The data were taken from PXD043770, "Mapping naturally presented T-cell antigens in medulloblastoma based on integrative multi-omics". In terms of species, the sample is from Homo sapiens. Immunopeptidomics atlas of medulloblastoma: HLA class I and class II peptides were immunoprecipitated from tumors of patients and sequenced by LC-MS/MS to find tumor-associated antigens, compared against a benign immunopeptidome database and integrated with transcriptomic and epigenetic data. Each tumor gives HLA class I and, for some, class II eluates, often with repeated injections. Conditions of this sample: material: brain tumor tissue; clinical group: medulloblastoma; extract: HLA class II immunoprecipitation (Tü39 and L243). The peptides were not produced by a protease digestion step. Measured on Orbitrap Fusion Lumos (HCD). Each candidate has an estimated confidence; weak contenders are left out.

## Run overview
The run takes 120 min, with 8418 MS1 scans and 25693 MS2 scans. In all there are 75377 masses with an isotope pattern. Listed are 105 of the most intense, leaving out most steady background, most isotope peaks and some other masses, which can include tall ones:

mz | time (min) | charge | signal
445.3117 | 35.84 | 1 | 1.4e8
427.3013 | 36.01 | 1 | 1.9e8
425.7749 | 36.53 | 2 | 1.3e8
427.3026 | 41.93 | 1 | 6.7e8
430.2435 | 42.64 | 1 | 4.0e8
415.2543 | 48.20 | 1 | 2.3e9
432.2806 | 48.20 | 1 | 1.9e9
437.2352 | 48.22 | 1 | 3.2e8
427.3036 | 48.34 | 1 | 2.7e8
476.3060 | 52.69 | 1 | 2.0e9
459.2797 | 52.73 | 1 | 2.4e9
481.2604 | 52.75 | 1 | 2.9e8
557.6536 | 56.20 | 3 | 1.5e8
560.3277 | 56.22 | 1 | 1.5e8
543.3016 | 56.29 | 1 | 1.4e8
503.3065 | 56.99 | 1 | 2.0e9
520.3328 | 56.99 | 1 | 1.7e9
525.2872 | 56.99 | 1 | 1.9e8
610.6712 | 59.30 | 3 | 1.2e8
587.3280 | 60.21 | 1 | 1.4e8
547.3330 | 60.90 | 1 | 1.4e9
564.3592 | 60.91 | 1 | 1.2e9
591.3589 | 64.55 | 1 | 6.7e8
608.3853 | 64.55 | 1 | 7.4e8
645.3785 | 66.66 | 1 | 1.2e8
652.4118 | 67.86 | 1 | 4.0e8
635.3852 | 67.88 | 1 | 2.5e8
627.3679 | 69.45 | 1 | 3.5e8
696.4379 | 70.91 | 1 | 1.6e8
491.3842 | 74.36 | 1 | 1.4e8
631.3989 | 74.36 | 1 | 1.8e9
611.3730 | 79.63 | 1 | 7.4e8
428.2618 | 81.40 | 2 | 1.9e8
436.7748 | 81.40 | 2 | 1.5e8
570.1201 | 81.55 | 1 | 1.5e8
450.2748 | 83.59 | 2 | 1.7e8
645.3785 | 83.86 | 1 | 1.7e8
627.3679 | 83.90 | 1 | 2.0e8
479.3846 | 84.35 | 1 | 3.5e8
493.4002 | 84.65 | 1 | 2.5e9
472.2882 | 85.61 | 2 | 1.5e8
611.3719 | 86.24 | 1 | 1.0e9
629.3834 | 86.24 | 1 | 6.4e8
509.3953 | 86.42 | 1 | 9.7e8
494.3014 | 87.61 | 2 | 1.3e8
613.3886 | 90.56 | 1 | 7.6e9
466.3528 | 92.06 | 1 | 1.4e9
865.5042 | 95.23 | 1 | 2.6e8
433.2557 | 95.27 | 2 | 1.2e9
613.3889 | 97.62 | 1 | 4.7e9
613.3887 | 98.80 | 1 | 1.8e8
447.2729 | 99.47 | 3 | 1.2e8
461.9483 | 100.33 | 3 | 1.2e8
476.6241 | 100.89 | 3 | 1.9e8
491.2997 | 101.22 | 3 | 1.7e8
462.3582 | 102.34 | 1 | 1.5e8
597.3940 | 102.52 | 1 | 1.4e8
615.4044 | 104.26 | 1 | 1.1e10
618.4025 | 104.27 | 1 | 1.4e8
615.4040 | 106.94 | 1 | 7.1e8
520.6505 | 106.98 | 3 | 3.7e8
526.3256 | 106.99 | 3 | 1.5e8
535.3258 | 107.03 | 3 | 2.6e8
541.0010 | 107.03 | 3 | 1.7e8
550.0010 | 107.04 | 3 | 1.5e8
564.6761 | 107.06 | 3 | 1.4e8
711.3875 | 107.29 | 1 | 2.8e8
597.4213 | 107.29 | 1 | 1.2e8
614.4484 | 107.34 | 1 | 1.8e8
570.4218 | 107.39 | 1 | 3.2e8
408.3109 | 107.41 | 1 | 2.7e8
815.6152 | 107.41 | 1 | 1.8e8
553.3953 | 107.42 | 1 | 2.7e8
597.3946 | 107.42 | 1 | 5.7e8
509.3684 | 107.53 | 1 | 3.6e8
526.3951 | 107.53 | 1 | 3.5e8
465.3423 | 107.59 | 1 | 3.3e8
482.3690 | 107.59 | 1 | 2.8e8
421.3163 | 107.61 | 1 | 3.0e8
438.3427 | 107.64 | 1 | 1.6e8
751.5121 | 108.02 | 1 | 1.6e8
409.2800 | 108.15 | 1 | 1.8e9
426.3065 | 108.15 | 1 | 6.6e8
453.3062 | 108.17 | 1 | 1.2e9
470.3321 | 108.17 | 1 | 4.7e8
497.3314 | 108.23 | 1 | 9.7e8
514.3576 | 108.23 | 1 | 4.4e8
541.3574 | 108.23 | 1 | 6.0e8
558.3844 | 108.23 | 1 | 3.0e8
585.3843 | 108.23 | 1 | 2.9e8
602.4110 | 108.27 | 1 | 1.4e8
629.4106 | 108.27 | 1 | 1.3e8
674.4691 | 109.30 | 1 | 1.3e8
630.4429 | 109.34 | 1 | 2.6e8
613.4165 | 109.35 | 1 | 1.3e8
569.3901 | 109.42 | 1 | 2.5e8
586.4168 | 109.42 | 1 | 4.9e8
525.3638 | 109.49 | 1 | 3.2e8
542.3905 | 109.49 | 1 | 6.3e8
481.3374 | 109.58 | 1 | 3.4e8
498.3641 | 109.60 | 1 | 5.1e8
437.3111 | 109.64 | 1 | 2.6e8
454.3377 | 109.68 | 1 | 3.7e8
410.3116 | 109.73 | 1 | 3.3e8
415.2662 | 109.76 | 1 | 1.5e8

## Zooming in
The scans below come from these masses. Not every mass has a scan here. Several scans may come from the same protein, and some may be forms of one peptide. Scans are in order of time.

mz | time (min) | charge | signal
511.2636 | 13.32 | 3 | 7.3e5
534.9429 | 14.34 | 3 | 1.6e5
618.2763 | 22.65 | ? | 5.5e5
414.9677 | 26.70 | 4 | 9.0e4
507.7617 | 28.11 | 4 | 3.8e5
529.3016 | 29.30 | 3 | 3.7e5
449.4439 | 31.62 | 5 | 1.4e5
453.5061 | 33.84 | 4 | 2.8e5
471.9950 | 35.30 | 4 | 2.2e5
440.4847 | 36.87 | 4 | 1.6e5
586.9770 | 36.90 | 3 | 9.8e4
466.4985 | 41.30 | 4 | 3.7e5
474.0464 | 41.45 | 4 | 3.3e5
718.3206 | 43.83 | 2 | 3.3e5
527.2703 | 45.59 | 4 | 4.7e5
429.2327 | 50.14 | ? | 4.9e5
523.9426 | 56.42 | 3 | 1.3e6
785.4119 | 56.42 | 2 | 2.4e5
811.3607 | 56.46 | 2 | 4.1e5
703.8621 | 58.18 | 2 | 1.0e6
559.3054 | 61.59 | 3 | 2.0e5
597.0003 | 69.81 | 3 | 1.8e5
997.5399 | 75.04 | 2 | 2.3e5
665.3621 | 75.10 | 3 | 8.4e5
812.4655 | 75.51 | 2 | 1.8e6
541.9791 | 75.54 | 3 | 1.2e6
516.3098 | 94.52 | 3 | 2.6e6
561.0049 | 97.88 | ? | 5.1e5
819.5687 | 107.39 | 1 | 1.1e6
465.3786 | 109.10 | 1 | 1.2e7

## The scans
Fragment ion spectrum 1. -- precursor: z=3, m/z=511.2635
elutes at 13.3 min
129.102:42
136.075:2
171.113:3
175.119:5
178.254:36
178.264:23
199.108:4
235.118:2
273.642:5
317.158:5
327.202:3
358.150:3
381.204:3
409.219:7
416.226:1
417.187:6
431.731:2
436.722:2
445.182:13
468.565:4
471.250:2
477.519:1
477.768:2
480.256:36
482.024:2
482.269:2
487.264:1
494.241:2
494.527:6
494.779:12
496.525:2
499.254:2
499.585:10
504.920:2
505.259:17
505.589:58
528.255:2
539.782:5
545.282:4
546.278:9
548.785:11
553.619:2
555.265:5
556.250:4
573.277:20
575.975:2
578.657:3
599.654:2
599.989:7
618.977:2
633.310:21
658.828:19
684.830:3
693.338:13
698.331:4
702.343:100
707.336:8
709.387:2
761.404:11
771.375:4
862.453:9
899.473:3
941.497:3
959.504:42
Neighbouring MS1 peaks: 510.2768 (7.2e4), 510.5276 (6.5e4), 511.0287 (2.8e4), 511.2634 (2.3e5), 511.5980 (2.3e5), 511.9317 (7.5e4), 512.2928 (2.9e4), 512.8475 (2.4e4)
Best hit: KSGYHPTKSHSFR (confident)
Fragment annotation: y1+ = 175.119 | y3+ = 409.219 | y4+ = 546.278 | y4++ = 273.642 | y5+ = 633.310 | y5++ = 317.158 | y6+ = 761.404 | y6++ = 381.204 | y7+ = 862.453 | y7++ = 431.731 | y8+ = 959.504 | y8++ = 480.256 | y9++ = 548.785 | y11++ = 658.828 | y12++ = 702.343 | y12+++ = 468.565 | b5+ = 573.277 | b7+ = 771.375 | b8+ = 899.473 | y8-H2O+ = 941.497 | y8-H2O++ = 471.250 | y9-H2O++ = 539.782 | y12-H2O++ = 693.338 | b2-NH3+ = 199.108 | b5-H2O+ = 555.265 | b5-NH3+ = 556.250 | a5+ = 545.282 | parent-H2O+++ = 505.259 | parent-NH3+++ = 505.589 | int. HP = 235.118 | int. PTK = 327.202 | int. GYH = 358.150 | int. SGYH = 445.182 | immonium Y = 136.075

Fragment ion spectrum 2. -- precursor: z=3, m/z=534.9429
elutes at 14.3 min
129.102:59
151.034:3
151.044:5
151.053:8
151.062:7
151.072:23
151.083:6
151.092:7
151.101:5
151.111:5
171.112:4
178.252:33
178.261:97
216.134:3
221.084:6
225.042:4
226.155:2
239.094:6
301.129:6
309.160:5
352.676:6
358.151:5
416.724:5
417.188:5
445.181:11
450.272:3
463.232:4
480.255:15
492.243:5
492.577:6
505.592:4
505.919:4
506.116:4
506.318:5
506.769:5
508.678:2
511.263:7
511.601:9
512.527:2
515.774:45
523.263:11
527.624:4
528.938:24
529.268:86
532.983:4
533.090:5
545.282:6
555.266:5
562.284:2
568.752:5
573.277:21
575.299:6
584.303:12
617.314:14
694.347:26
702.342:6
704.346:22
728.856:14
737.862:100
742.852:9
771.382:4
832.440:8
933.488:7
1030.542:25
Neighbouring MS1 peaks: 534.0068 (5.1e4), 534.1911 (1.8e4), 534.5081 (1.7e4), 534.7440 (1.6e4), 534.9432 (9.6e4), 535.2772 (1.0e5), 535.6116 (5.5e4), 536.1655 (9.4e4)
Relative to scan 1, the neutral mass is about 71.04 Da heavier. The peaks in common include that scan's b5+ and b7+. Shifted by that mass, divided by the ion's charge: scan 1's y3+ to 480.255 (y4+ here), y4+ to 617.314 (y5+ here), y4++ to 309.160 (y5++ here), y5+ to 704.346 (y6+ here), y5++ to 352.676 (y6++ here).
Best hit: KSGYHPTKSHSFRA (confident)
Fragment annotation: y4+ = 480.255 | y5+ = 617.314 | y5++ = 309.160 | y6+ = 704.346 | y6++ = 352.676 | y7+ = 832.440 | y7++ = 416.724 | y8+ = 933.488 | y9+ = 1030.542 | y9++ = 515.774 | y10++ = 584.303 | y12++ = 694.347 | y13++ = 737.862 | y13+++ = 492.243 | b2+ = 216.134 | b5+ = 573.277 | b7+ = 771.382 | b10++ = 562.284 | y4-NH3+ = 463.232 | y9-H2O++ = 506.769 | y10-H2O++ = 575.299 | y13-H2O++ = 728.856 | b5-H2O+ = 555.266 | a5+ = 545.282 | parent-H2O+++ = 528.938 | parent-NH3+++ = 529.268 | int. YH = 301.129 | int. GYH = 358.151 | int. SGYH = 445.181 | y13+++ M+1 = 492.577

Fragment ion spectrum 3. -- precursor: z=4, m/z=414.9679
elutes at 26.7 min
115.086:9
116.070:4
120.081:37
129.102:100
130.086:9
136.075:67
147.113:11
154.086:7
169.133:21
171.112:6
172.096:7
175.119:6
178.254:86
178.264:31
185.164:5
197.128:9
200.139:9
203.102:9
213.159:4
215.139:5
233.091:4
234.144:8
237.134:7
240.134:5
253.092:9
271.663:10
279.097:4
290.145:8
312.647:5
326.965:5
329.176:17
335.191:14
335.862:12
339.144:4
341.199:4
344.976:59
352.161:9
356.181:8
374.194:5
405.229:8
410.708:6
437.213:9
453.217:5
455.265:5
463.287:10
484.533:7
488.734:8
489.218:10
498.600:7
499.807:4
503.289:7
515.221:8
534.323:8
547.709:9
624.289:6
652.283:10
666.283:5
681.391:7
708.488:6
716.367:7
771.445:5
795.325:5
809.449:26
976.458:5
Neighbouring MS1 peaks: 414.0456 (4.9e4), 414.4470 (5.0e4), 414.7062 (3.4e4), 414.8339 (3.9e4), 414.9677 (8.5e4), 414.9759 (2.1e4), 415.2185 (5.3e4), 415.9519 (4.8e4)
Best hit: YDHVHPVGAFAKTSK (confident)
Fragment annotation: y1+ = 147.113 | y2+ = 234.144 | y3+ = 335.191 | y4+ = 463.287 | y5+ = 534.323 | y6+ = 681.391 | y6++ = 341.199 | y8+ = 809.449 | y8++ = 405.229 | y10++ = 503.289 | y10+++ = 335.862 | y14+++ = 498.600 | b2+ = 279.097 | b4+ = 515.221 | b5+ = 652.283 | b8++ = 453.217 | b9+ = 976.458 | b9++ = 488.734 | y1-H2O+ = 129.102 | y1-NH3+ = 130.086 | a5+ = 624.289 | parent-NH3++++ = 410.708 | int. DHV = 352.161 | int. HVH = 374.194 | int. DHVH = 489.218 | immonium F = 120.081 | immonium Y = 136.075

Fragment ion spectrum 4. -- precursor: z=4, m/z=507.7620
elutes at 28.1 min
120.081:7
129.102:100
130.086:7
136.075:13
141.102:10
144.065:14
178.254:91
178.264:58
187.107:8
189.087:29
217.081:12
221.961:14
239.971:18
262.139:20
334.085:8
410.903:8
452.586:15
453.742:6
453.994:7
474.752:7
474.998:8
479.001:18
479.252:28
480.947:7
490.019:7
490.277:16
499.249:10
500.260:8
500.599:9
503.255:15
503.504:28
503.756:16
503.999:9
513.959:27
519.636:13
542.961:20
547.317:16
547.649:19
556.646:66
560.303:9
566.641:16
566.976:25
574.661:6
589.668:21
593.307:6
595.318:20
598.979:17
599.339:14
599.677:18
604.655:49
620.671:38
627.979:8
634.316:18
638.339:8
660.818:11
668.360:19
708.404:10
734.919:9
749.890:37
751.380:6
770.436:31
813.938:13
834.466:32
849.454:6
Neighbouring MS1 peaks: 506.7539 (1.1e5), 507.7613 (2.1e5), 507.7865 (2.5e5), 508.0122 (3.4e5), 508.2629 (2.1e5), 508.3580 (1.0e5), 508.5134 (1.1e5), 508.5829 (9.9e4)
Best hit: DTNAKYNSRAAQLYREK (confident)
Fragment annotation: y4+ = 595.318 | y5+ = 708.404 | y11++ = 668.360 | y12++ = 749.890 | y12+++ = 500.260 | y13++ = 813.938 | y13+++ = 542.961 | y14++ = 849.454 | y14+++ = 566.641 | y15+++ = 604.655 | y15++++ = 453.742 | y16+++ = 638.339 | y16++++ = 479.001 | b2+ = 217.081 | b12++ = 660.818 | b16+++ = 627.979 | y1-H2O+ = 129.102 | y1-NH3+ = 130.086 | a2+ = 189.087 | parent-H2O++++ = 503.255 | parent-NH3++++ = 503.504 | immonium Y = 136.075 | y15++++ M+1 = 453.994 | y16++++ M+1 = 479.252 | y12+++ M+1 = 500.599 | parent-NH3++++ M+1 = 503.756 | y14+++ M+1 = 566.976

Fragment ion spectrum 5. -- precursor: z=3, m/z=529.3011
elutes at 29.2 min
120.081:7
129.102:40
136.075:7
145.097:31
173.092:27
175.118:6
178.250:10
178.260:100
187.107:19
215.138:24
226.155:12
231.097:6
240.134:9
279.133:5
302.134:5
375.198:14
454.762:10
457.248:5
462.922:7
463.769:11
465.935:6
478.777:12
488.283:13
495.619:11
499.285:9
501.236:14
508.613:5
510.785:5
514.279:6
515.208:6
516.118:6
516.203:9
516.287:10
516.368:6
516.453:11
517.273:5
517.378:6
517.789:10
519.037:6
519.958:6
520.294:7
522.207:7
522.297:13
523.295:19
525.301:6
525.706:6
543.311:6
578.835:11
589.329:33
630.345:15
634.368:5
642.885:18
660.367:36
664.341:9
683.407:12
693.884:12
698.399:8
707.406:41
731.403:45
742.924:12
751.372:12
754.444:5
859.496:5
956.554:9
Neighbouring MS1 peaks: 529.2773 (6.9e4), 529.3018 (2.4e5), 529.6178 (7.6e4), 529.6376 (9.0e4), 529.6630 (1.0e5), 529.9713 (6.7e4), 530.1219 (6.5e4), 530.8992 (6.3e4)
Best hit: TAEKLSPKAATLAER (confident)
Fragment annotation: y1+ = 175.118 | y3+ = 375.198 | y4+ = 488.283 | y5+ = 589.329 | y6+ = 660.367 | y7+ = 731.403 | y8+ = 859.496 | y9+ = 956.554 | y9++ = 478.777 | y10++ = 522.297 | y11++ = 578.835 | y12++ = 642.885 | y13++ = 707.406 | y14++ = 742.924 | y14+++ = 495.619 | b2+ = 173.092 | b3+ = 302.134 | b5+ = 543.311 | b6+ = 630.345 | b9++ = 463.769 | b10++ = 499.285 | y12-NH3++ = 634.368 | y13-H2O++ = 698.399 | b5-H2O+ = 525.301 | b9-H2O++ = 454.762 | a2+ = 145.097 | parent-H2O+++ = 523.295 | int. TL = 215.138 | int. PK = 226.155

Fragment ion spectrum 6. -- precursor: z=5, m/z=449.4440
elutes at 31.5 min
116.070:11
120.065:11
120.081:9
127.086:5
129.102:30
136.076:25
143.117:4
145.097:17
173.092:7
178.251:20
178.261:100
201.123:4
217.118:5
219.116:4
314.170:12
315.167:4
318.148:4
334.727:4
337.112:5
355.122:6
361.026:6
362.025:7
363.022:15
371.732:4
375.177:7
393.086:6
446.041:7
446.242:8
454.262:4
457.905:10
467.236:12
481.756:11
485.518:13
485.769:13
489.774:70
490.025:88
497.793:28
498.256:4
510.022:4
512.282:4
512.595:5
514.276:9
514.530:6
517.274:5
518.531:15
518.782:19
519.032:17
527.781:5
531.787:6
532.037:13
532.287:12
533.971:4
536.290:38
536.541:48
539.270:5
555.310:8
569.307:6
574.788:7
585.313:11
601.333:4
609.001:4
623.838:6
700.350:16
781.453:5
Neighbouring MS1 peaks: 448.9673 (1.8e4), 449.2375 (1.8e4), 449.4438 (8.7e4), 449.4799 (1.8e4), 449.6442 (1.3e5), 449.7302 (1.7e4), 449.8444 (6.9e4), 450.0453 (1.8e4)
Best hit: TADHRFLRHDGRLVARPEP (probable)
Fragment annotation: y1+ = 116.070 | y5+ = 569.307 | y7+ = 781.453 | y9++ = 497.793 | y10++ = 555.310 | y11++ = 623.838 | b2+ = 173.092 | a2+ = 145.097 | parent-NH3^5 = 446.041 | immonium F = 120.081 | parent-NH3^5 M+1 = 446.242

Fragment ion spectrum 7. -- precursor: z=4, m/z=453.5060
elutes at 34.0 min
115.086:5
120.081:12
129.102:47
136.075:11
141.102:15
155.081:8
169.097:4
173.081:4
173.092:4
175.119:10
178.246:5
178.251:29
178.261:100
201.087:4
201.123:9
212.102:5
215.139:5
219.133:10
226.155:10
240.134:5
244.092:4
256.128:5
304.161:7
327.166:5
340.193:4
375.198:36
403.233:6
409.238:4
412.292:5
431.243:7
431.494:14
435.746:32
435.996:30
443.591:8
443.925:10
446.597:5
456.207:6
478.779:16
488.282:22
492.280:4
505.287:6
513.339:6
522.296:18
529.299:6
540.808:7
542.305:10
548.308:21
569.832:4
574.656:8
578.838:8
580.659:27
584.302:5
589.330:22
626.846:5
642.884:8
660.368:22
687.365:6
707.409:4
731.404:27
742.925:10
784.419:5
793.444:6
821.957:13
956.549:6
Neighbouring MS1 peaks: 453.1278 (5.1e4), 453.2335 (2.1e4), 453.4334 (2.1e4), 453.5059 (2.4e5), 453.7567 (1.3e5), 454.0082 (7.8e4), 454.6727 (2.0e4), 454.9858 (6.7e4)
Against scan 5, this peptide measures about 225.11 Da heavier. Shared peaks include that scan's y7+, y9+, y9++, y10++, y11++, y12++, y13++ and y14++.
Best hit: APGTAEKLSPKAATLAER (confident)
Fragment annotation: y1+ = 175.119 | y2+ = 304.161 | y3+ = 375.198 | y4+ = 488.282 | y5+ = 589.330 | y6+ = 660.368 | y7+ = 731.404 | y9+ = 956.549 | y9++ = 478.779 | y10++ = 522.296 | y11++ = 578.838 | y12++ = 642.884 | y13++ = 707.409 | y14++ = 742.925 | y15++ = 793.444 | y15+++ = 529.299 | y16++ = 821.957 | y16+++ = 548.308 | y17+++ = 580.659 | y17++++ = 435.746 | b2+ = 169.097 | b4+ = 327.166 | b11++ = 540.808 | y11-H2O++ = 569.832 | a2+ = 141.102 | int. PG = 155.081 | int. TA = 173.092 | int. AE = 201.087 | int. LS = 201.123 | int. TL = 215.139 | int. PK = 226.155 | int. PGT = 256.128 | int. PGTAE = 456.207 | int. PGTAEK = 584.302 | y17++++ M+1 = 435.996

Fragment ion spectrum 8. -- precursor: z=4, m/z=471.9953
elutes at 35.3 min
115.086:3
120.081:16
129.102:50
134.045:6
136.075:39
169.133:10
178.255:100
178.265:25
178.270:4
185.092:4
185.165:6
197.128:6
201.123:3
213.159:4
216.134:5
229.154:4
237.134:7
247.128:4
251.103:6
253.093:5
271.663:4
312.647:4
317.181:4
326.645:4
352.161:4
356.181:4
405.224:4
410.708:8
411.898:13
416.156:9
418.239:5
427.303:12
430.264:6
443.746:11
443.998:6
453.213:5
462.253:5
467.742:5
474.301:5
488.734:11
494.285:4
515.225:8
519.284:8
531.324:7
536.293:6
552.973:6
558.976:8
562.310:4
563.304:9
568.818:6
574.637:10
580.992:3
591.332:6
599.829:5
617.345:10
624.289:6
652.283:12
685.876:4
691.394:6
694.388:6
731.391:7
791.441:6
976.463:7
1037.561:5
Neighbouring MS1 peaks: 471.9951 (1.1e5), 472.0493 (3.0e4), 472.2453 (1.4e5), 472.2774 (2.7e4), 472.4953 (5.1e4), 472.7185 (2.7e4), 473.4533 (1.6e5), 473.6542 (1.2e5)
Compared with scan 3, the neutral mass is about 228.11 Da heavier. Shared peaks include scan 3's b4+, b5+, b8++, b9+ and b9++. Moved by the same mass, divided by the ion's charge: that scan's y2+ to 462.253 (y4+ here), y3+ to 563.304 (y5+ here), y4+ to 691.394 (y6+ here), y8+ to 1037.561 (y10+ here), y8++ to 519.284 (y10++ here).
Best hit: YDHVHPVGAFAKTSKID (confident)
Fragment annotation: y1+ = 134.045 | y2+ = 247.128 | y4+ = 462.253 | y5+ = 563.304 | y6+ = 691.394 | y10+ = 1037.561 | y10++ = 519.284 | y11++ = 568.818 | y12++ = 617.345 | y12+++ = 411.898 | y13++ = 685.876 | y15+++ = 536.293 | y16+++ = 574.637 | b3+ = 416.156 | b4+ = 515.225 | b5+ = 652.283 | b5++ = 326.645 | b8++ = 453.213 | b9+ = 976.463 | b9++ = 488.734 | a2+ = 251.103 | a5+ = 624.289 | parent-NH3++++ = 467.742 | int. KTS = 317.181 | int. DHV = 352.161 | int. TSKI = 430.264 | immonium F = 120.081 | immonium Y = 136.075

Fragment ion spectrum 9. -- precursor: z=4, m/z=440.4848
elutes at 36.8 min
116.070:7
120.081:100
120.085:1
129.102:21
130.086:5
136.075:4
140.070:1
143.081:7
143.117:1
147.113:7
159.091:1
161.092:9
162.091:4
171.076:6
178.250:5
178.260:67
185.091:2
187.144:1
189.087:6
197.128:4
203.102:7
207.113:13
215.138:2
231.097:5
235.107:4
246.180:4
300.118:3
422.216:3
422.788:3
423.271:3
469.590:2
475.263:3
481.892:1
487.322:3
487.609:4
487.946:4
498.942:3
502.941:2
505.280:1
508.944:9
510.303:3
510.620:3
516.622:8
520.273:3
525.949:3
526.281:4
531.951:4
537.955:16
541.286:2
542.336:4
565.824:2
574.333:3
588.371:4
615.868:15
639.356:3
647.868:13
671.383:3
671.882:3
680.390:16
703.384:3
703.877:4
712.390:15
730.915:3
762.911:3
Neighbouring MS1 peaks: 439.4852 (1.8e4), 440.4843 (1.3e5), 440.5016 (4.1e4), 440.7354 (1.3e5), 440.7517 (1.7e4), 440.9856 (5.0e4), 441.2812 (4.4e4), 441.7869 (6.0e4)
Best hit: FSTEFQRM[Oxidation]KTLQVK (confident)
Fragment annotation: y1+ = 147.113 | y2+ = 246.180 | y4+ = 487.322 | y5+ = 588.371 | y8++ = 510.303 | y9++ = 574.333 | y10++ = 647.868 | y11++ = 712.390 | y11+++ = 475.263 | y12++ = 762.911 | y12+++ = 508.944 | y13+++ = 537.955 | b2+ = 235.107 | y1-H2O+ = 129.102 | y1-NH3+ = 130.086 | y9-CH4SO++ = 542.336 | y9-NH3++ = 565.824 | y10-CH4SO++ = 615.868 | y10-NH3++ = 639.356 | y11-CH4SO++ = 680.390 | y11-H2O++ = 703.384 | y11-NH3++ = 703.877 | y12-CH4SO++ = 730.915 | a2+ = 207.113 | int. ST-CO = 161.092 | int. ST-H2O = 171.076 | int. TL-CO = 187.144 | int. ST = 189.087 | int. TL-H2O = 197.128 | int. TE-CO = 203.102 | int. TL = 215.138 | int. TE = 231.097 | immonium F = 120.081

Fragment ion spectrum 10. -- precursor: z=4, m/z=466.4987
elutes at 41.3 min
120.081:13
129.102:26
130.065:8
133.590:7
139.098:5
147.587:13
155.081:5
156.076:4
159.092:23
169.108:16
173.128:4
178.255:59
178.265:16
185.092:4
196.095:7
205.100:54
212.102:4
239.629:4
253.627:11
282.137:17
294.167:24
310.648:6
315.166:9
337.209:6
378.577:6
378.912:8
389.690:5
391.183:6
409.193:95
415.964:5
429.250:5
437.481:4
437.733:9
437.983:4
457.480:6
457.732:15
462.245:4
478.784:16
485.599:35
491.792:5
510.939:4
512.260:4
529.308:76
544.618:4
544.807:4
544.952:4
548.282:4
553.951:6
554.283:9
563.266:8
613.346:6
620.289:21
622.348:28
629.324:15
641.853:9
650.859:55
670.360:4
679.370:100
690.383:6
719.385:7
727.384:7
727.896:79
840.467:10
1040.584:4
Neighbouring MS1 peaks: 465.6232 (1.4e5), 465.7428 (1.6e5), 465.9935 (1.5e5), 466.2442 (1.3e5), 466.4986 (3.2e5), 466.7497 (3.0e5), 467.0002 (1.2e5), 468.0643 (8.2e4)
Best hit: RHDPGGWTVIQRRLDG (confident)
Fragment annotation: y7++ = 429.250 | y8++ = 478.784 | y9++ = 529.308 | y10++ = 622.348 | y11++ = 650.859 | y12++ = 679.370 | y13++ = 727.896 | y13+++ = 485.599 | b2+ = 294.167 | b2++ = 147.587 | b3+ = 409.193 | b3++ = 205.100 | b4++ = 253.627 | b5+ = 563.266 | b5++ = 282.137 | b6+ = 620.289 | b6++ = 310.648 | y6-NH3+ = 727.384 | y7-NH3+ = 840.467 | y9-NH3+ = 1040.584 | y10-H2O++ = 613.346 | y11-H2O++ = 641.853 | y12-H2O++ = 670.360 | y13-NH3++ = 719.385 | b3-H2O+ = 391.183 | b3-H2O++ = 196.095 | parent-NH3++++ = 462.245 | int. PG = 155.081 | int. PGG = 212.102 | immonium W = 159.092

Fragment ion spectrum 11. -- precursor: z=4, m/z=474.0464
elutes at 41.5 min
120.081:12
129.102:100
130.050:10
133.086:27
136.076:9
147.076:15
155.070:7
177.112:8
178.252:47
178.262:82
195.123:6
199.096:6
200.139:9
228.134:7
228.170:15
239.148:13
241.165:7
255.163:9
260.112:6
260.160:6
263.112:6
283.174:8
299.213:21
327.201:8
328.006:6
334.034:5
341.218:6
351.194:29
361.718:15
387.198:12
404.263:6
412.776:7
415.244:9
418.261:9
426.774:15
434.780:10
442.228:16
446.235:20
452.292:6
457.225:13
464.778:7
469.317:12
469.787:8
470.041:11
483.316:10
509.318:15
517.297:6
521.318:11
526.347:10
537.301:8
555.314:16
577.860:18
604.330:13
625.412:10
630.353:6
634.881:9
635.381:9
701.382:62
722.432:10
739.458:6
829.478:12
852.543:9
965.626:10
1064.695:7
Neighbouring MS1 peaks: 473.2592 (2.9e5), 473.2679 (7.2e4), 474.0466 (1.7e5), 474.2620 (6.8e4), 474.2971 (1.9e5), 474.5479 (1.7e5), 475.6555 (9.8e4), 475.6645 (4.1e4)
Best hit: KRLQVNLLVKPSEKIQ (confident)
Fragment annotation: y1+ = 147.076 | y2+ = 260.160 | y4+ = 517.297 | y5+ = 604.330 | y6+ = 701.382 | y6++ = 351.194 | y7+ = 829.478 | y7++ = 415.244 | y8++ = 464.778 | y9++ = 521.318 | y10++ = 577.860 | y11++ = 634.881 | b4+ = 526.347 | b5+ = 625.412 | b6+ = 739.458 | b7+ = 852.543 | b7++ = 426.774 | b8+ = 965.626 | b8++ = 483.316 | b9+ = 1064.695 | y1-NH3+ = 130.050 | b4-NH3+ = 509.318 | b4-NH3++ = 255.163 | b6-NH3+ = 722.432 | b6-NH3++ = 361.718 | b7-NH3++ = 418.261 | parent-NH3++++ = 469.787 | int. VNL = 327.201 | int. LQV = 341.218 | int. KPSE = 442.228 | int. PSEKI = 555.314 | parent-NH3++++ M+1 = 470.041 | y11++ M+1 = 635.381

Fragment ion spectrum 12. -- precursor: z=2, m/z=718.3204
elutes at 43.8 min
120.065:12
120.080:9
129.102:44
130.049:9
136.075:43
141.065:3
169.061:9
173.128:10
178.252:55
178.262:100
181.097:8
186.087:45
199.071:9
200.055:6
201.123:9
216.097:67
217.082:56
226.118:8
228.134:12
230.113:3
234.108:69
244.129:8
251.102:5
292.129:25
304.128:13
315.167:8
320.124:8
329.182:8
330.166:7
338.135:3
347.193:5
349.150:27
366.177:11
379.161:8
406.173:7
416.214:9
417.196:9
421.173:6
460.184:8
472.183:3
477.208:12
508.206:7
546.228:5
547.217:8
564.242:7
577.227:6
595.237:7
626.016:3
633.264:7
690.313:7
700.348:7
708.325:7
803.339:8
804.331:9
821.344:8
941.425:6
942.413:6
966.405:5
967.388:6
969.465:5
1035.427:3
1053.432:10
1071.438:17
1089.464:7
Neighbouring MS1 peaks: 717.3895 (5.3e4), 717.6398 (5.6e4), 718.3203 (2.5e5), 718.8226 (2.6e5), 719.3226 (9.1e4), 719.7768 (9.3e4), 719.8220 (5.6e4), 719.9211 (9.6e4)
Best hit: ANYQSSTSYSINT (confident)
Fragment annotation: y1+ = 120.065 | y2+ = 234.108 | y3+ = 347.193 | b2+ = 186.087 | b3+ = 349.150 | b4+ = 477.208 | b5+ = 564.242 | y2-H2O+ = 216.097 | y2-NH3+ = 217.082 | y3-H2O+ = 329.182 | y3-NH3+ = 330.166 | y4-H2O+ = 416.214 | y4-NH3+ = 417.196 | y9-H2O+ = 941.425 | y9-NH3+ = 942.413 | b2-NH3+ = 169.061 | b4-NH3+ = 460.184 | b5-H2O+ = 546.228 | b5-NH3+ = 547.217 | b6-H2O+ = 633.264 | b8-H2O+ = 821.344 | b10-H2O+ = 1071.438 | int. SI-CO = 173.128 | int. SI = 201.123 | int. IN = 228.134 | int. SY = 251.102 | int. YQ = 292.129 | int. SIN = 315.167 | int. SYS-H2O = 320.124 | int. SYS = 338.135 | int. YQS = 379.161 | int. NYQ = 406.173 | immonium Y = 136.075

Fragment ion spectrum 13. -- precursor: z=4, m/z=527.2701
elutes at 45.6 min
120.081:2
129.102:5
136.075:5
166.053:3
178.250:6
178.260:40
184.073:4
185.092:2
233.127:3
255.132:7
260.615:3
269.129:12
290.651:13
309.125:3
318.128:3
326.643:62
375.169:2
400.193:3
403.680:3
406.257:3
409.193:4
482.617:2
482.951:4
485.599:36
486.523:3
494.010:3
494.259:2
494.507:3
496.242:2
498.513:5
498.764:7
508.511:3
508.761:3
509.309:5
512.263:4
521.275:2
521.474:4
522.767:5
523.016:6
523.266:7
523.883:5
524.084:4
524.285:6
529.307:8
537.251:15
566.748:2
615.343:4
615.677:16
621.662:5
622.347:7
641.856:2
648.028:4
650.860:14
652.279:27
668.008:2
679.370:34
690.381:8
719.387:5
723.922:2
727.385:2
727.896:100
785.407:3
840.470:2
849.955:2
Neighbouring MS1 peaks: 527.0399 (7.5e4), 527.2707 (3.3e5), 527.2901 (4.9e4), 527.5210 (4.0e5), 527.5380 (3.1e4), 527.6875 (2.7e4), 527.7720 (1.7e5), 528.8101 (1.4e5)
Relative to scan 10, the neutral mass is about 243.09 Da heavier. Shared peaks include that scan's y9++, y10++, y11++, y12++, y13++ and y13+++. Moved by the same mass, divided by the ion's charge: scan 10's b2+ to 537.251 (b4+ here), b2++ to 269.129 (b4++ here), b3+ to 652.279 (b5+ here), b3++ to 326.643 (b5++ here), b4++ to 375.169 (b6++ here).
Best hit: DQRHDPGGWTVIQRRLDG (probable)
Fragment annotation: y9++ = 529.307 | y10++ = 622.347 | y11++ = 650.860 | y12++ = 679.370 | y13++ = 727.896 | y13+++ = 485.599 | y14++ = 785.407 | y16+++ = 621.662 | y17++++ = 498.513 | b3+ = 400.193 | b4+ = 537.251 | b4++ = 269.129 | b5+ = 652.279 | b5++ = 326.643 | b6++ = 375.169 | b7++ = 403.680 | y6-NH3+ = 727.385 | y7-NH3+ = 840.470 | y11-H2O++ = 641.856 | y13-NH3++ = 719.387 | b4-NH3++ = 260.615 | b5-NH3++ = 318.128 | b10-H2O++ = 566.748 | parent-H2O++++ = 522.767 | parent-NH3++++ = 523.016 | int. RHD = 409.193 | y17++++ M+1 = 498.764 | parent-NH3++++ M+1 = 523.266

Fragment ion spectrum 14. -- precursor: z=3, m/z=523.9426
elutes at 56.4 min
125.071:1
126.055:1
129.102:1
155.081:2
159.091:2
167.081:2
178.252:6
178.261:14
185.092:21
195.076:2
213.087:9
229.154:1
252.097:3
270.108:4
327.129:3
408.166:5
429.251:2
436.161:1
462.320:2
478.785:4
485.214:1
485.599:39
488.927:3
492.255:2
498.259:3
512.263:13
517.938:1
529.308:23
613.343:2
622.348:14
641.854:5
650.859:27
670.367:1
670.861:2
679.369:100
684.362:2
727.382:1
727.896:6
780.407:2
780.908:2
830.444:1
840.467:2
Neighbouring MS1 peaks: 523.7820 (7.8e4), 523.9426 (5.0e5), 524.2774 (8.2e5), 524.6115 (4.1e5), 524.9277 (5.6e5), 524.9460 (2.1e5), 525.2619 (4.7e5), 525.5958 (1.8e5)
Compared with scan 10, this peptide measures about 293.16 Da lighter. Recurring here: that scan's y7++, y8++, y9++, y10++, y11++, y12++, y13++ and y13+++. Moved by the same mass: that scan's b5+ to 270.108 (b3+ here), b6+ to 327.129 (b4+ here).
Best hit: DPGGWTVIQRRLDG (confident)
Fragment annotation: y7++ = 429.251 | y8++ = 478.785 | y9++ = 529.308 | y10++ = 622.348 | y11++ = 650.859 | y12++ = 679.369 | y13++ = 727.896 | y13+++ = 485.599 | b2+ = 213.087 | b3+ = 270.108 | b4+ = 327.129 | y6-NH3+ = 727.382 | y7-NH3+ = 840.467 | y10-H2O++ = 613.343 | y11-H2O++ = 641.854 | y12-H2O++ = 670.367 | y12-NH3++ = 670.861 | b2-H2O+ = 195.076 | b3-H2O+ = 252.097 | a2+ = 185.092 | parent-H2O+++ = 517.938 | int. PG = 155.081 | immonium W = 159.091

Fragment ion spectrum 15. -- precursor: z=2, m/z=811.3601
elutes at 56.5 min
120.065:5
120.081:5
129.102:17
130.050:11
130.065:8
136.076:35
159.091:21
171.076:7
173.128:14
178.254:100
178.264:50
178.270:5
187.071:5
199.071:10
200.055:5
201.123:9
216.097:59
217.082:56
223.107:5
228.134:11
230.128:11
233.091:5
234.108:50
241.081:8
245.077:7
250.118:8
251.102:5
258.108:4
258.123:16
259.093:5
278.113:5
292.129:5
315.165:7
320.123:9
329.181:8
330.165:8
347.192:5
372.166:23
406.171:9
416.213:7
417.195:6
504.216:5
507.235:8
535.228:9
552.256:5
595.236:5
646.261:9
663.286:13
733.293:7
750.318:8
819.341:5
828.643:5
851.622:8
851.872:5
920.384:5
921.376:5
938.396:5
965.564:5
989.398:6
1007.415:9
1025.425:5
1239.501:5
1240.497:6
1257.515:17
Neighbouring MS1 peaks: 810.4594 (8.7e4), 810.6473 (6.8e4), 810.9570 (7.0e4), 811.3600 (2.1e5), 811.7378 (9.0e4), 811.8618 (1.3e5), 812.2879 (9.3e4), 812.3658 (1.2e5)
Relative to scan 12, the neutral mass is about 186.08 Da heavier. Recurring here: scan 12's y1+, y2+ and y3+. Moved by the same mass: scan 12's b2+ to 372.166 (b3+ here), b3+ to 535.228 (b4+ here), b4+ to 663.286 (b5+ here), b5+ to 750.318 (b6+ here).
Best hit: WANYQSSTSYSINT (confident)
Fragment annotation: y1+ = 120.065 | y2+ = 234.108 | y3+ = 347.192 | b2+ = 258.123 | b3+ = 372.166 | b4+ = 535.228 | b5+ = 663.286 | b6+ = 750.318 | b8+ = 938.396 | b9+ = 1025.425 | y2-H2O+ = 216.097 | y2-NH3+ = 217.082 | y3-H2O+ = 329.181 | y3-NH3+ = 330.165 | y4-H2O+ = 416.213 | y4-NH3+ = 417.195 | b5-NH3+ = 646.261 | b6-NH3+ = 733.293 | b7-H2O+ = 819.341 | b8-H2O+ = 920.384 | b8-NH3+ = 921.376 | b9-H2O+ = 1007.415 | b11-H2O+ = 1257.515 | a2+ = 230.128 | a4+ = 507.235 | int. SI-CO = 173.128 | int. SI = 201.123 | int. SY-CO = 223.107 | int. IN = 228.134 | int. SY-H2O = 233.091 | int. NY-CO = 250.118 | int. SY = 251.102 | int. NY = 278.113 | int. YQ = 292.129 | int. SIN = 315.165 | int. NYQ = 406.171 | immonium Y = 136.076 | immonium W = 159.091

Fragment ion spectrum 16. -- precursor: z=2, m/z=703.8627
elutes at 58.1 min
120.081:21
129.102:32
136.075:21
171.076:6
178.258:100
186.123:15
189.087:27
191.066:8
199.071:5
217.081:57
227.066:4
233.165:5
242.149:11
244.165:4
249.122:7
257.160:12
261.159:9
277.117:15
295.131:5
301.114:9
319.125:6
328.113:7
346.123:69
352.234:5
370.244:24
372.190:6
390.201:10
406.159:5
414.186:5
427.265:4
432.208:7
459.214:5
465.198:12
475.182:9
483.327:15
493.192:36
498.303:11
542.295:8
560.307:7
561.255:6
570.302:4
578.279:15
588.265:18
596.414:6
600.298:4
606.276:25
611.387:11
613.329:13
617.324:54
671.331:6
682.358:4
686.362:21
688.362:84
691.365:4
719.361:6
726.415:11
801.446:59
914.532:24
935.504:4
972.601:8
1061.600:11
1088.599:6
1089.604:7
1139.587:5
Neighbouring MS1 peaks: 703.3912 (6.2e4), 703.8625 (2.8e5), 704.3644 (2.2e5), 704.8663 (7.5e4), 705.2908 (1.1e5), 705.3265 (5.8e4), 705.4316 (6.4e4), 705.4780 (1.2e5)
Best hit: SEEFLIAGKLQDG (confident)
Fragment annotation: y2+ = 191.066 | y3+ = 319.125 | y4+ = 432.208 | y5+ = 560.307 | y6+ = 617.324 | y7+ = 688.362 | y8+ = 801.446 | y9+ = 914.532 | y10+ = 1061.600 | b2+ = 217.081 | b3+ = 346.123 | b4+ = 493.192 | b5+ = 606.276 | b6+ = 719.361 | b10+ = 1088.599 | y3-H2O+ = 301.114 | y5-H2O+ = 542.295 | y6-NH3+ = 600.298 | y7-NH3+ = 671.331 | b2-H2O+ = 199.071 | b3-H2O+ = 328.113 | b4-H2O+ = 475.182 | b5-H2O+ = 588.265 | a2+ = 189.087 | a4+ = 465.198 | a5+ = 578.279 | a6+ = 691.365 | int. GK = 186.123 | int. FL-CO = 233.165 | int. LQ = 242.149 | int. EF-CO = 249.122 | int. AGK = 257.160 | int. FL = 261.159 | int. EF = 277.117 | int. KLQ = 370.244 | int. EFL-H2O = 372.190 | int. EFL = 390.201 | int. EEF = 406.159 | int. GKLQ = 427.265 | immonium F = 120.081 | b10+ M+1 = 1089.604

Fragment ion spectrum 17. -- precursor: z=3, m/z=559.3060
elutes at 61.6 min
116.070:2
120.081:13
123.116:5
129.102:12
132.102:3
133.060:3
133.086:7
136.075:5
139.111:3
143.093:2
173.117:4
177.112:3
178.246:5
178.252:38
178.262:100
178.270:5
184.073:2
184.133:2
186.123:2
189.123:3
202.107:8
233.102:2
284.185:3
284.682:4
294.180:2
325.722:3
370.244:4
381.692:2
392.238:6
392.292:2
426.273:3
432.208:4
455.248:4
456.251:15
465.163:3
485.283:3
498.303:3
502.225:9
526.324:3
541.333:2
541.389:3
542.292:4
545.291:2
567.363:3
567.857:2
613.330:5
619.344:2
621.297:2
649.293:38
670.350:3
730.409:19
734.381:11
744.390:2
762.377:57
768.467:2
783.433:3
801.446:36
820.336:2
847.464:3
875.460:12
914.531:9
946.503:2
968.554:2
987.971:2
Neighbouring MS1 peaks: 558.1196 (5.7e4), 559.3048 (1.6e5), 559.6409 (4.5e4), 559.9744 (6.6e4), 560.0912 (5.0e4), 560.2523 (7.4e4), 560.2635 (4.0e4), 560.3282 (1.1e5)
Best hit: RSEEFLIAGKLQDGL (confident)
Fragment annotation: y1+ = 132.102 | y2+ = 189.123 | y4+ = 432.208 | y5+ = 545.291 | y7+ = 730.409 | y8+ = 801.446 | y9+ = 914.531 | b4+ = 502.225 | b5+ = 649.293 | b6+ = 762.377 | b6++ = 381.692 | b7+ = 875.460 | b8+ = 946.503 | b13++ = 744.390 | y8-H2O+ = 783.433 | a5+ = 621.297 | a6+ = 734.381 | a7+ = 847.464 | int. GK = 186.123 | int. KLQ = 370.244 | immonium F = 120.081

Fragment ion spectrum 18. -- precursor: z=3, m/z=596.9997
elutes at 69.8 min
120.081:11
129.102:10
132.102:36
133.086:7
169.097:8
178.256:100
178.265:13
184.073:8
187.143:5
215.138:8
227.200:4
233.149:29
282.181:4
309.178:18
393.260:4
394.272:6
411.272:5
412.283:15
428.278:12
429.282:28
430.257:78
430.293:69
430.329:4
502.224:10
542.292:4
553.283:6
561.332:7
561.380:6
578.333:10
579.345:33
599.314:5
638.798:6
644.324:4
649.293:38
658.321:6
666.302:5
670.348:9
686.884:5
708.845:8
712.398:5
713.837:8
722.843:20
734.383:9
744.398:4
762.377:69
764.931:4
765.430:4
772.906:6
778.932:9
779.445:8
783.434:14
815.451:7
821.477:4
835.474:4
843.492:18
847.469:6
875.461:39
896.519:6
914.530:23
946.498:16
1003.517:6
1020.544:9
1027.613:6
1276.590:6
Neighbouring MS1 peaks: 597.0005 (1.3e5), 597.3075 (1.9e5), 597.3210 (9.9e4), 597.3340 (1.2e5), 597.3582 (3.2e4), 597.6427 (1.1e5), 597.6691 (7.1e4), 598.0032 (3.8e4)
Relative to scan 17, the neutral mass is about 113.08 Da heavier. Shared peaks include that scan's b4+, b5+, b6+, b7+, b8+, b13++ and y1+. Moved by the same mass: that scan's y7+ to 843.492 (y8+ here), y8+ to 914.530 (y9+ here), y9+ to 1027.613 (y10+ here).
Best hit: RSEEFLIAGKLQDGLL (confident)
Fragment annotation: y1+ = 132.102 | y8+ = 843.492 | y9+ = 914.530 | y10+ = 1027.613 | b4+ = 502.224 | b5+ = 649.293 | b6+ = 762.377 | b7+ = 875.461 | b8+ = 946.498 | b9+ = 1003.517 | b12++ = 686.884 | b13++ = 744.398 | b14++ = 772.906 | y9-H2O+ = 896.519 | a6+ = 734.383 | a7+ = 847.469 | immonium F = 120.081

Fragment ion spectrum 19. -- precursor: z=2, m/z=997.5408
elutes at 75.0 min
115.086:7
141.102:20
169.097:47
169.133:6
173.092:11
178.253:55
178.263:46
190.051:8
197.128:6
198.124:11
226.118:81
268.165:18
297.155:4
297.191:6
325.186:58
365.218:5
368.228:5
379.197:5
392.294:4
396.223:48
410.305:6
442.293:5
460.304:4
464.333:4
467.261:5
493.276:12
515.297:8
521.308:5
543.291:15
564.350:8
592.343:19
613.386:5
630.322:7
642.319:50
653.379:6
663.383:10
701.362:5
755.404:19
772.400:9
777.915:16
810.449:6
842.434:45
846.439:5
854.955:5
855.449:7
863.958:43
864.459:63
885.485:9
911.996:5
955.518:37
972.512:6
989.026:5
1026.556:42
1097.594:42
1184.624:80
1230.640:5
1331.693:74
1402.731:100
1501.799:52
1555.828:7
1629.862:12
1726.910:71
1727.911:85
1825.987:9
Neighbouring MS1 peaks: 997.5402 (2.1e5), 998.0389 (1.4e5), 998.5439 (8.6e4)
Best hit: APVPQVAFSAALSLPRSEPG (confident)
Fragment annotation: y2+ = 173.092 | y6+ = 642.319 | y7+ = 755.404 | y8+ = 842.434 | y9+ = 955.518 | y10+ = 1026.556 | y11+ = 1097.594 | y12+ = 1184.624 | y13+ = 1331.693 | y14+ = 1402.731 | y15+ = 1501.799 | y16+ = 1629.862 | y17+ = 1726.910 | y17++ = 863.958 | y18+ = 1825.987 | b2+ = 169.097 | b3+ = 268.165 | b4+ = 365.218 | b5+ = 493.276 | b6+ = 592.343 | b7+ = 663.383 | b8+ = 810.449 | y17-H2O++ = 854.955 | y17-NH3++ = 855.449 | a2+ = 141.102 | a6+ = 564.350 | parent-NH3++ = 989.026 | int. PV-CO = 169.133 | int. PV = 197.128 | int. PQ-CO = 198.124 | int. PQ = 226.118 | int. VPQ = 325.186 | int. PQVA = 396.223 | int. PVPQV = 521.308 | int. PQVAF = 543.291 | int. PQVAFS = 630.322 | y17++ M+1 = 864.459 | y17+ M+1 = 1727.911

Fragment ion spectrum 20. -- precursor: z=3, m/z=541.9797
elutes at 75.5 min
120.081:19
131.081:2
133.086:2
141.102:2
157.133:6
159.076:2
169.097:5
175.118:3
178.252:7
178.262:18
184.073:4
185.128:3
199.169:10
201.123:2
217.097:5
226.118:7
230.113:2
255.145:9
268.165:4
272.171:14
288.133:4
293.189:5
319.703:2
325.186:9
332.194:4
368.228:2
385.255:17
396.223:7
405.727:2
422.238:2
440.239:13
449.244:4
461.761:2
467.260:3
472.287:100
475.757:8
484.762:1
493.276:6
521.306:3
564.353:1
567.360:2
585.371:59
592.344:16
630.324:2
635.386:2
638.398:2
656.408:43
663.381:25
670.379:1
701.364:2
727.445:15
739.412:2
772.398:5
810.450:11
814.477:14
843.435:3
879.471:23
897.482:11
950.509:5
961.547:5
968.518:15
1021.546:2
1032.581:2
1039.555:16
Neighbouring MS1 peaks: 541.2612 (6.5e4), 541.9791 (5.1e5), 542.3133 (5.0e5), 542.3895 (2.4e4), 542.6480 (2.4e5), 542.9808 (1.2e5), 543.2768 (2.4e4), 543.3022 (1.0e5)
Against scan 19, the neutral mass is about 370.15 Da lighter. Recurring here: that scan's b2+, b3+, b5+, b6+, b7+ and b8+. Moved by the same mass: scan 19's y6+ to 272.171 (y2+ here), y7+ to 385.255 (y3+ here), y8+ to 472.287 (y4+ here), y9+ to 585.371 (y5+ here), y10+ to 656.408 (y6+ here).
Best hit: APVPQVAFSAALSLPR (confident)
Fragment annotation: y1+ = 175.118 | y2+ = 272.171 | y3+ = 385.255 | y4+ = 472.287 | y5+ = 585.371 | y5++ = 293.189 | y6+ = 656.408 | y7+ = 727.445 | y8+ = 814.477 | y9+ = 961.547 | y10+ = 1032.581 | b2+ = 169.097 | b3+ = 268.165 | b5+ = 493.276 | b6+ = 592.344 | b7+ = 663.381 | b8+ = 810.450 | b9+ = 897.482 | b10+ = 968.518 | b11+ = 1039.555 | y2-NH3+ = 255.145 | y3-NH3+ = 368.228 | y5-H2O+ = 567.360 | y6-H2O+ = 638.398 | y6-H2O++ = 319.703 | b9-H2O+ = 879.471 | b10-H2O+ = 950.509 | b11-H2O+ = 1021.546 | a2+ = 141.102 | a6+ = 564.353 | a7+ = 635.386 | int. SA-CO = 131.081 | int. AL-CO = 157.133 | int. SA = 159.076 | int. AL = 185.128 | int. LS = 201.123 | int. PQ = 226.118 | int. SAA = 230.113 | int. VPQ = 325.186 | int. PQVA = 396.223 | int. PVPQ = 422.238 | int. PVPQV = 521.306 | int. PQVAFS = 630.324 | immonium F = 120.081

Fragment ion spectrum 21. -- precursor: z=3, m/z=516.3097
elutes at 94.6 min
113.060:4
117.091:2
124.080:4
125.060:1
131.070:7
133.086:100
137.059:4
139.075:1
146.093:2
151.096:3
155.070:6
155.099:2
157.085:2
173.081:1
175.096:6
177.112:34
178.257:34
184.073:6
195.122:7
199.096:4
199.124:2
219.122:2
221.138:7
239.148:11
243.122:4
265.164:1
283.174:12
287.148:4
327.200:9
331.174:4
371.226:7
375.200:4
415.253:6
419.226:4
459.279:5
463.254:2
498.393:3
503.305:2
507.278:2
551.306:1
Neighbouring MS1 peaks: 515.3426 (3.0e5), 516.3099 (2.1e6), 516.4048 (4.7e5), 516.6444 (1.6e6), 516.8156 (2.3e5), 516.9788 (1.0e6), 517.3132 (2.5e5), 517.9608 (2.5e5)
Best hit: no peptide assigned

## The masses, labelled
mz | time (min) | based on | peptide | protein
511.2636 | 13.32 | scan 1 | KSGYHPTKSHSFR | CFHR2
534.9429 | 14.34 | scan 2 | KSGYHPTKSHSFRA | CFHR2
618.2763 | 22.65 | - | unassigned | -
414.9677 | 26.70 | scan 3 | YDHVHPVGAFAKTSK | CYRIB
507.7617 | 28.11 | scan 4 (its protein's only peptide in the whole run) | DTNAKYNSRAAQLYREK | ARFGAP3 (rests on one peptide)
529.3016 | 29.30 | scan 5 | TAEKLSPKAATLAER | SERPINH1
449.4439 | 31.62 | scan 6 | TADHRFLRHDGRLVARPEP | FSCN1
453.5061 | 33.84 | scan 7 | APGTAEKLSPKAATLAER | SERPINH1
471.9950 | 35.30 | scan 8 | YDHVHPVGAFAKTSKID | CYRIB
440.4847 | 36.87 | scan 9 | FSTEFQRM[Oxidation]KTLQVK | MPEG1
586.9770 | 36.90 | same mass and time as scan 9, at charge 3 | FSTEFQRM[Oxidation]KTLQVK | MPEG1
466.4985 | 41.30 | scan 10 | RHDPGGWTVIQRRLDG | ANGPTL2
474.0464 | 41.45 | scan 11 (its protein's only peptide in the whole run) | KRLQVNLLVKPSEKIQ | CD36 (rests on one peptide)
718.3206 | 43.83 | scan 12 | ANYQSSTSYSINT | MPEG1
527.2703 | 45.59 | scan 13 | DQRHDPGGWTVIQRRLDG | ANGPTL2
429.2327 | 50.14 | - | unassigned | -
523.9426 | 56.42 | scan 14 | DPGGWTVIQRRLDG | ANGPTL2
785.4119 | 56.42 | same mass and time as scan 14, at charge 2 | DPGGWTVIQRRLDG | ANGPTL2
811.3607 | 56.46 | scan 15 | WANYQSSTSYSINT | MPEG1
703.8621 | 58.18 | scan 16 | SEEFLIAGKLQDG | TIMP1
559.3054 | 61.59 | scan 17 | RSEEFLIAGKLQDGL | TIMP1
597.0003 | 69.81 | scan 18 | RSEEFLIAGKLQDGLL | TIMP1
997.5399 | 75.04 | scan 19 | APVPQVAFSAALSLPRSEPG | EMILIN1
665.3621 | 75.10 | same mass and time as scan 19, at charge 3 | APVPQVAFSAALSLPRSEPG | EMILIN1
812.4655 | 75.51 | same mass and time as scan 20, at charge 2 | APVPQVAFSAALSLPR | EMILIN1
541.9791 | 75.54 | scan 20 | APVPQVAFSAALSLPR | EMILIN1
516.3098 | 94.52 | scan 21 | unassigned | -
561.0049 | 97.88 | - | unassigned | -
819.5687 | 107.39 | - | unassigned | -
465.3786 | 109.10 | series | likely an ethoxylated polymer, one of a series 44.026 Da apart in neutral mass | -

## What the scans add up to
- Scans 1 and 2: 2 peptides of Complement factor H-related protein 2 (CFHR2, P36980). These scans cover residues 242-255 of its 270 residues.
- Scans 3 and 8: 2 peptides of CYFIP-related Rac1 interactor B (CYRIB, Q9NUQ9). These scans cover residues 264-280 of its 324 residues.
- Scans 5 and 7: 2 peptides of Serpin H1 (SERPINH1, P50454). These scans cover residues 29-46 of its 418 residues.
- Scans 9, 12 and 15: 3 peptides of Macrophage-expressed gene 1 protein (MPEG1, Q2M385). These scans cover residues 104-117 and 129-142 of its 716 residues.
- Scans 10, 13 and 14: 3 peptides of Angiopoietin-related protein 2 (ANGPTL2, Q9UKU9). These scans cover residues 308-325 of its 493 residues.
- Scans 16, 17 and 18: 3 peptides of Metalloproteinase inhibitor 1 (TIMP1, P01033). These scans cover residues 102-117 of its 207 residues.
- Scans 19 and 20: 2 peptides of EMILIN-1 (EMILIN1, Q9Y6C2). These scans cover residues 866-885 of its 1016 residues.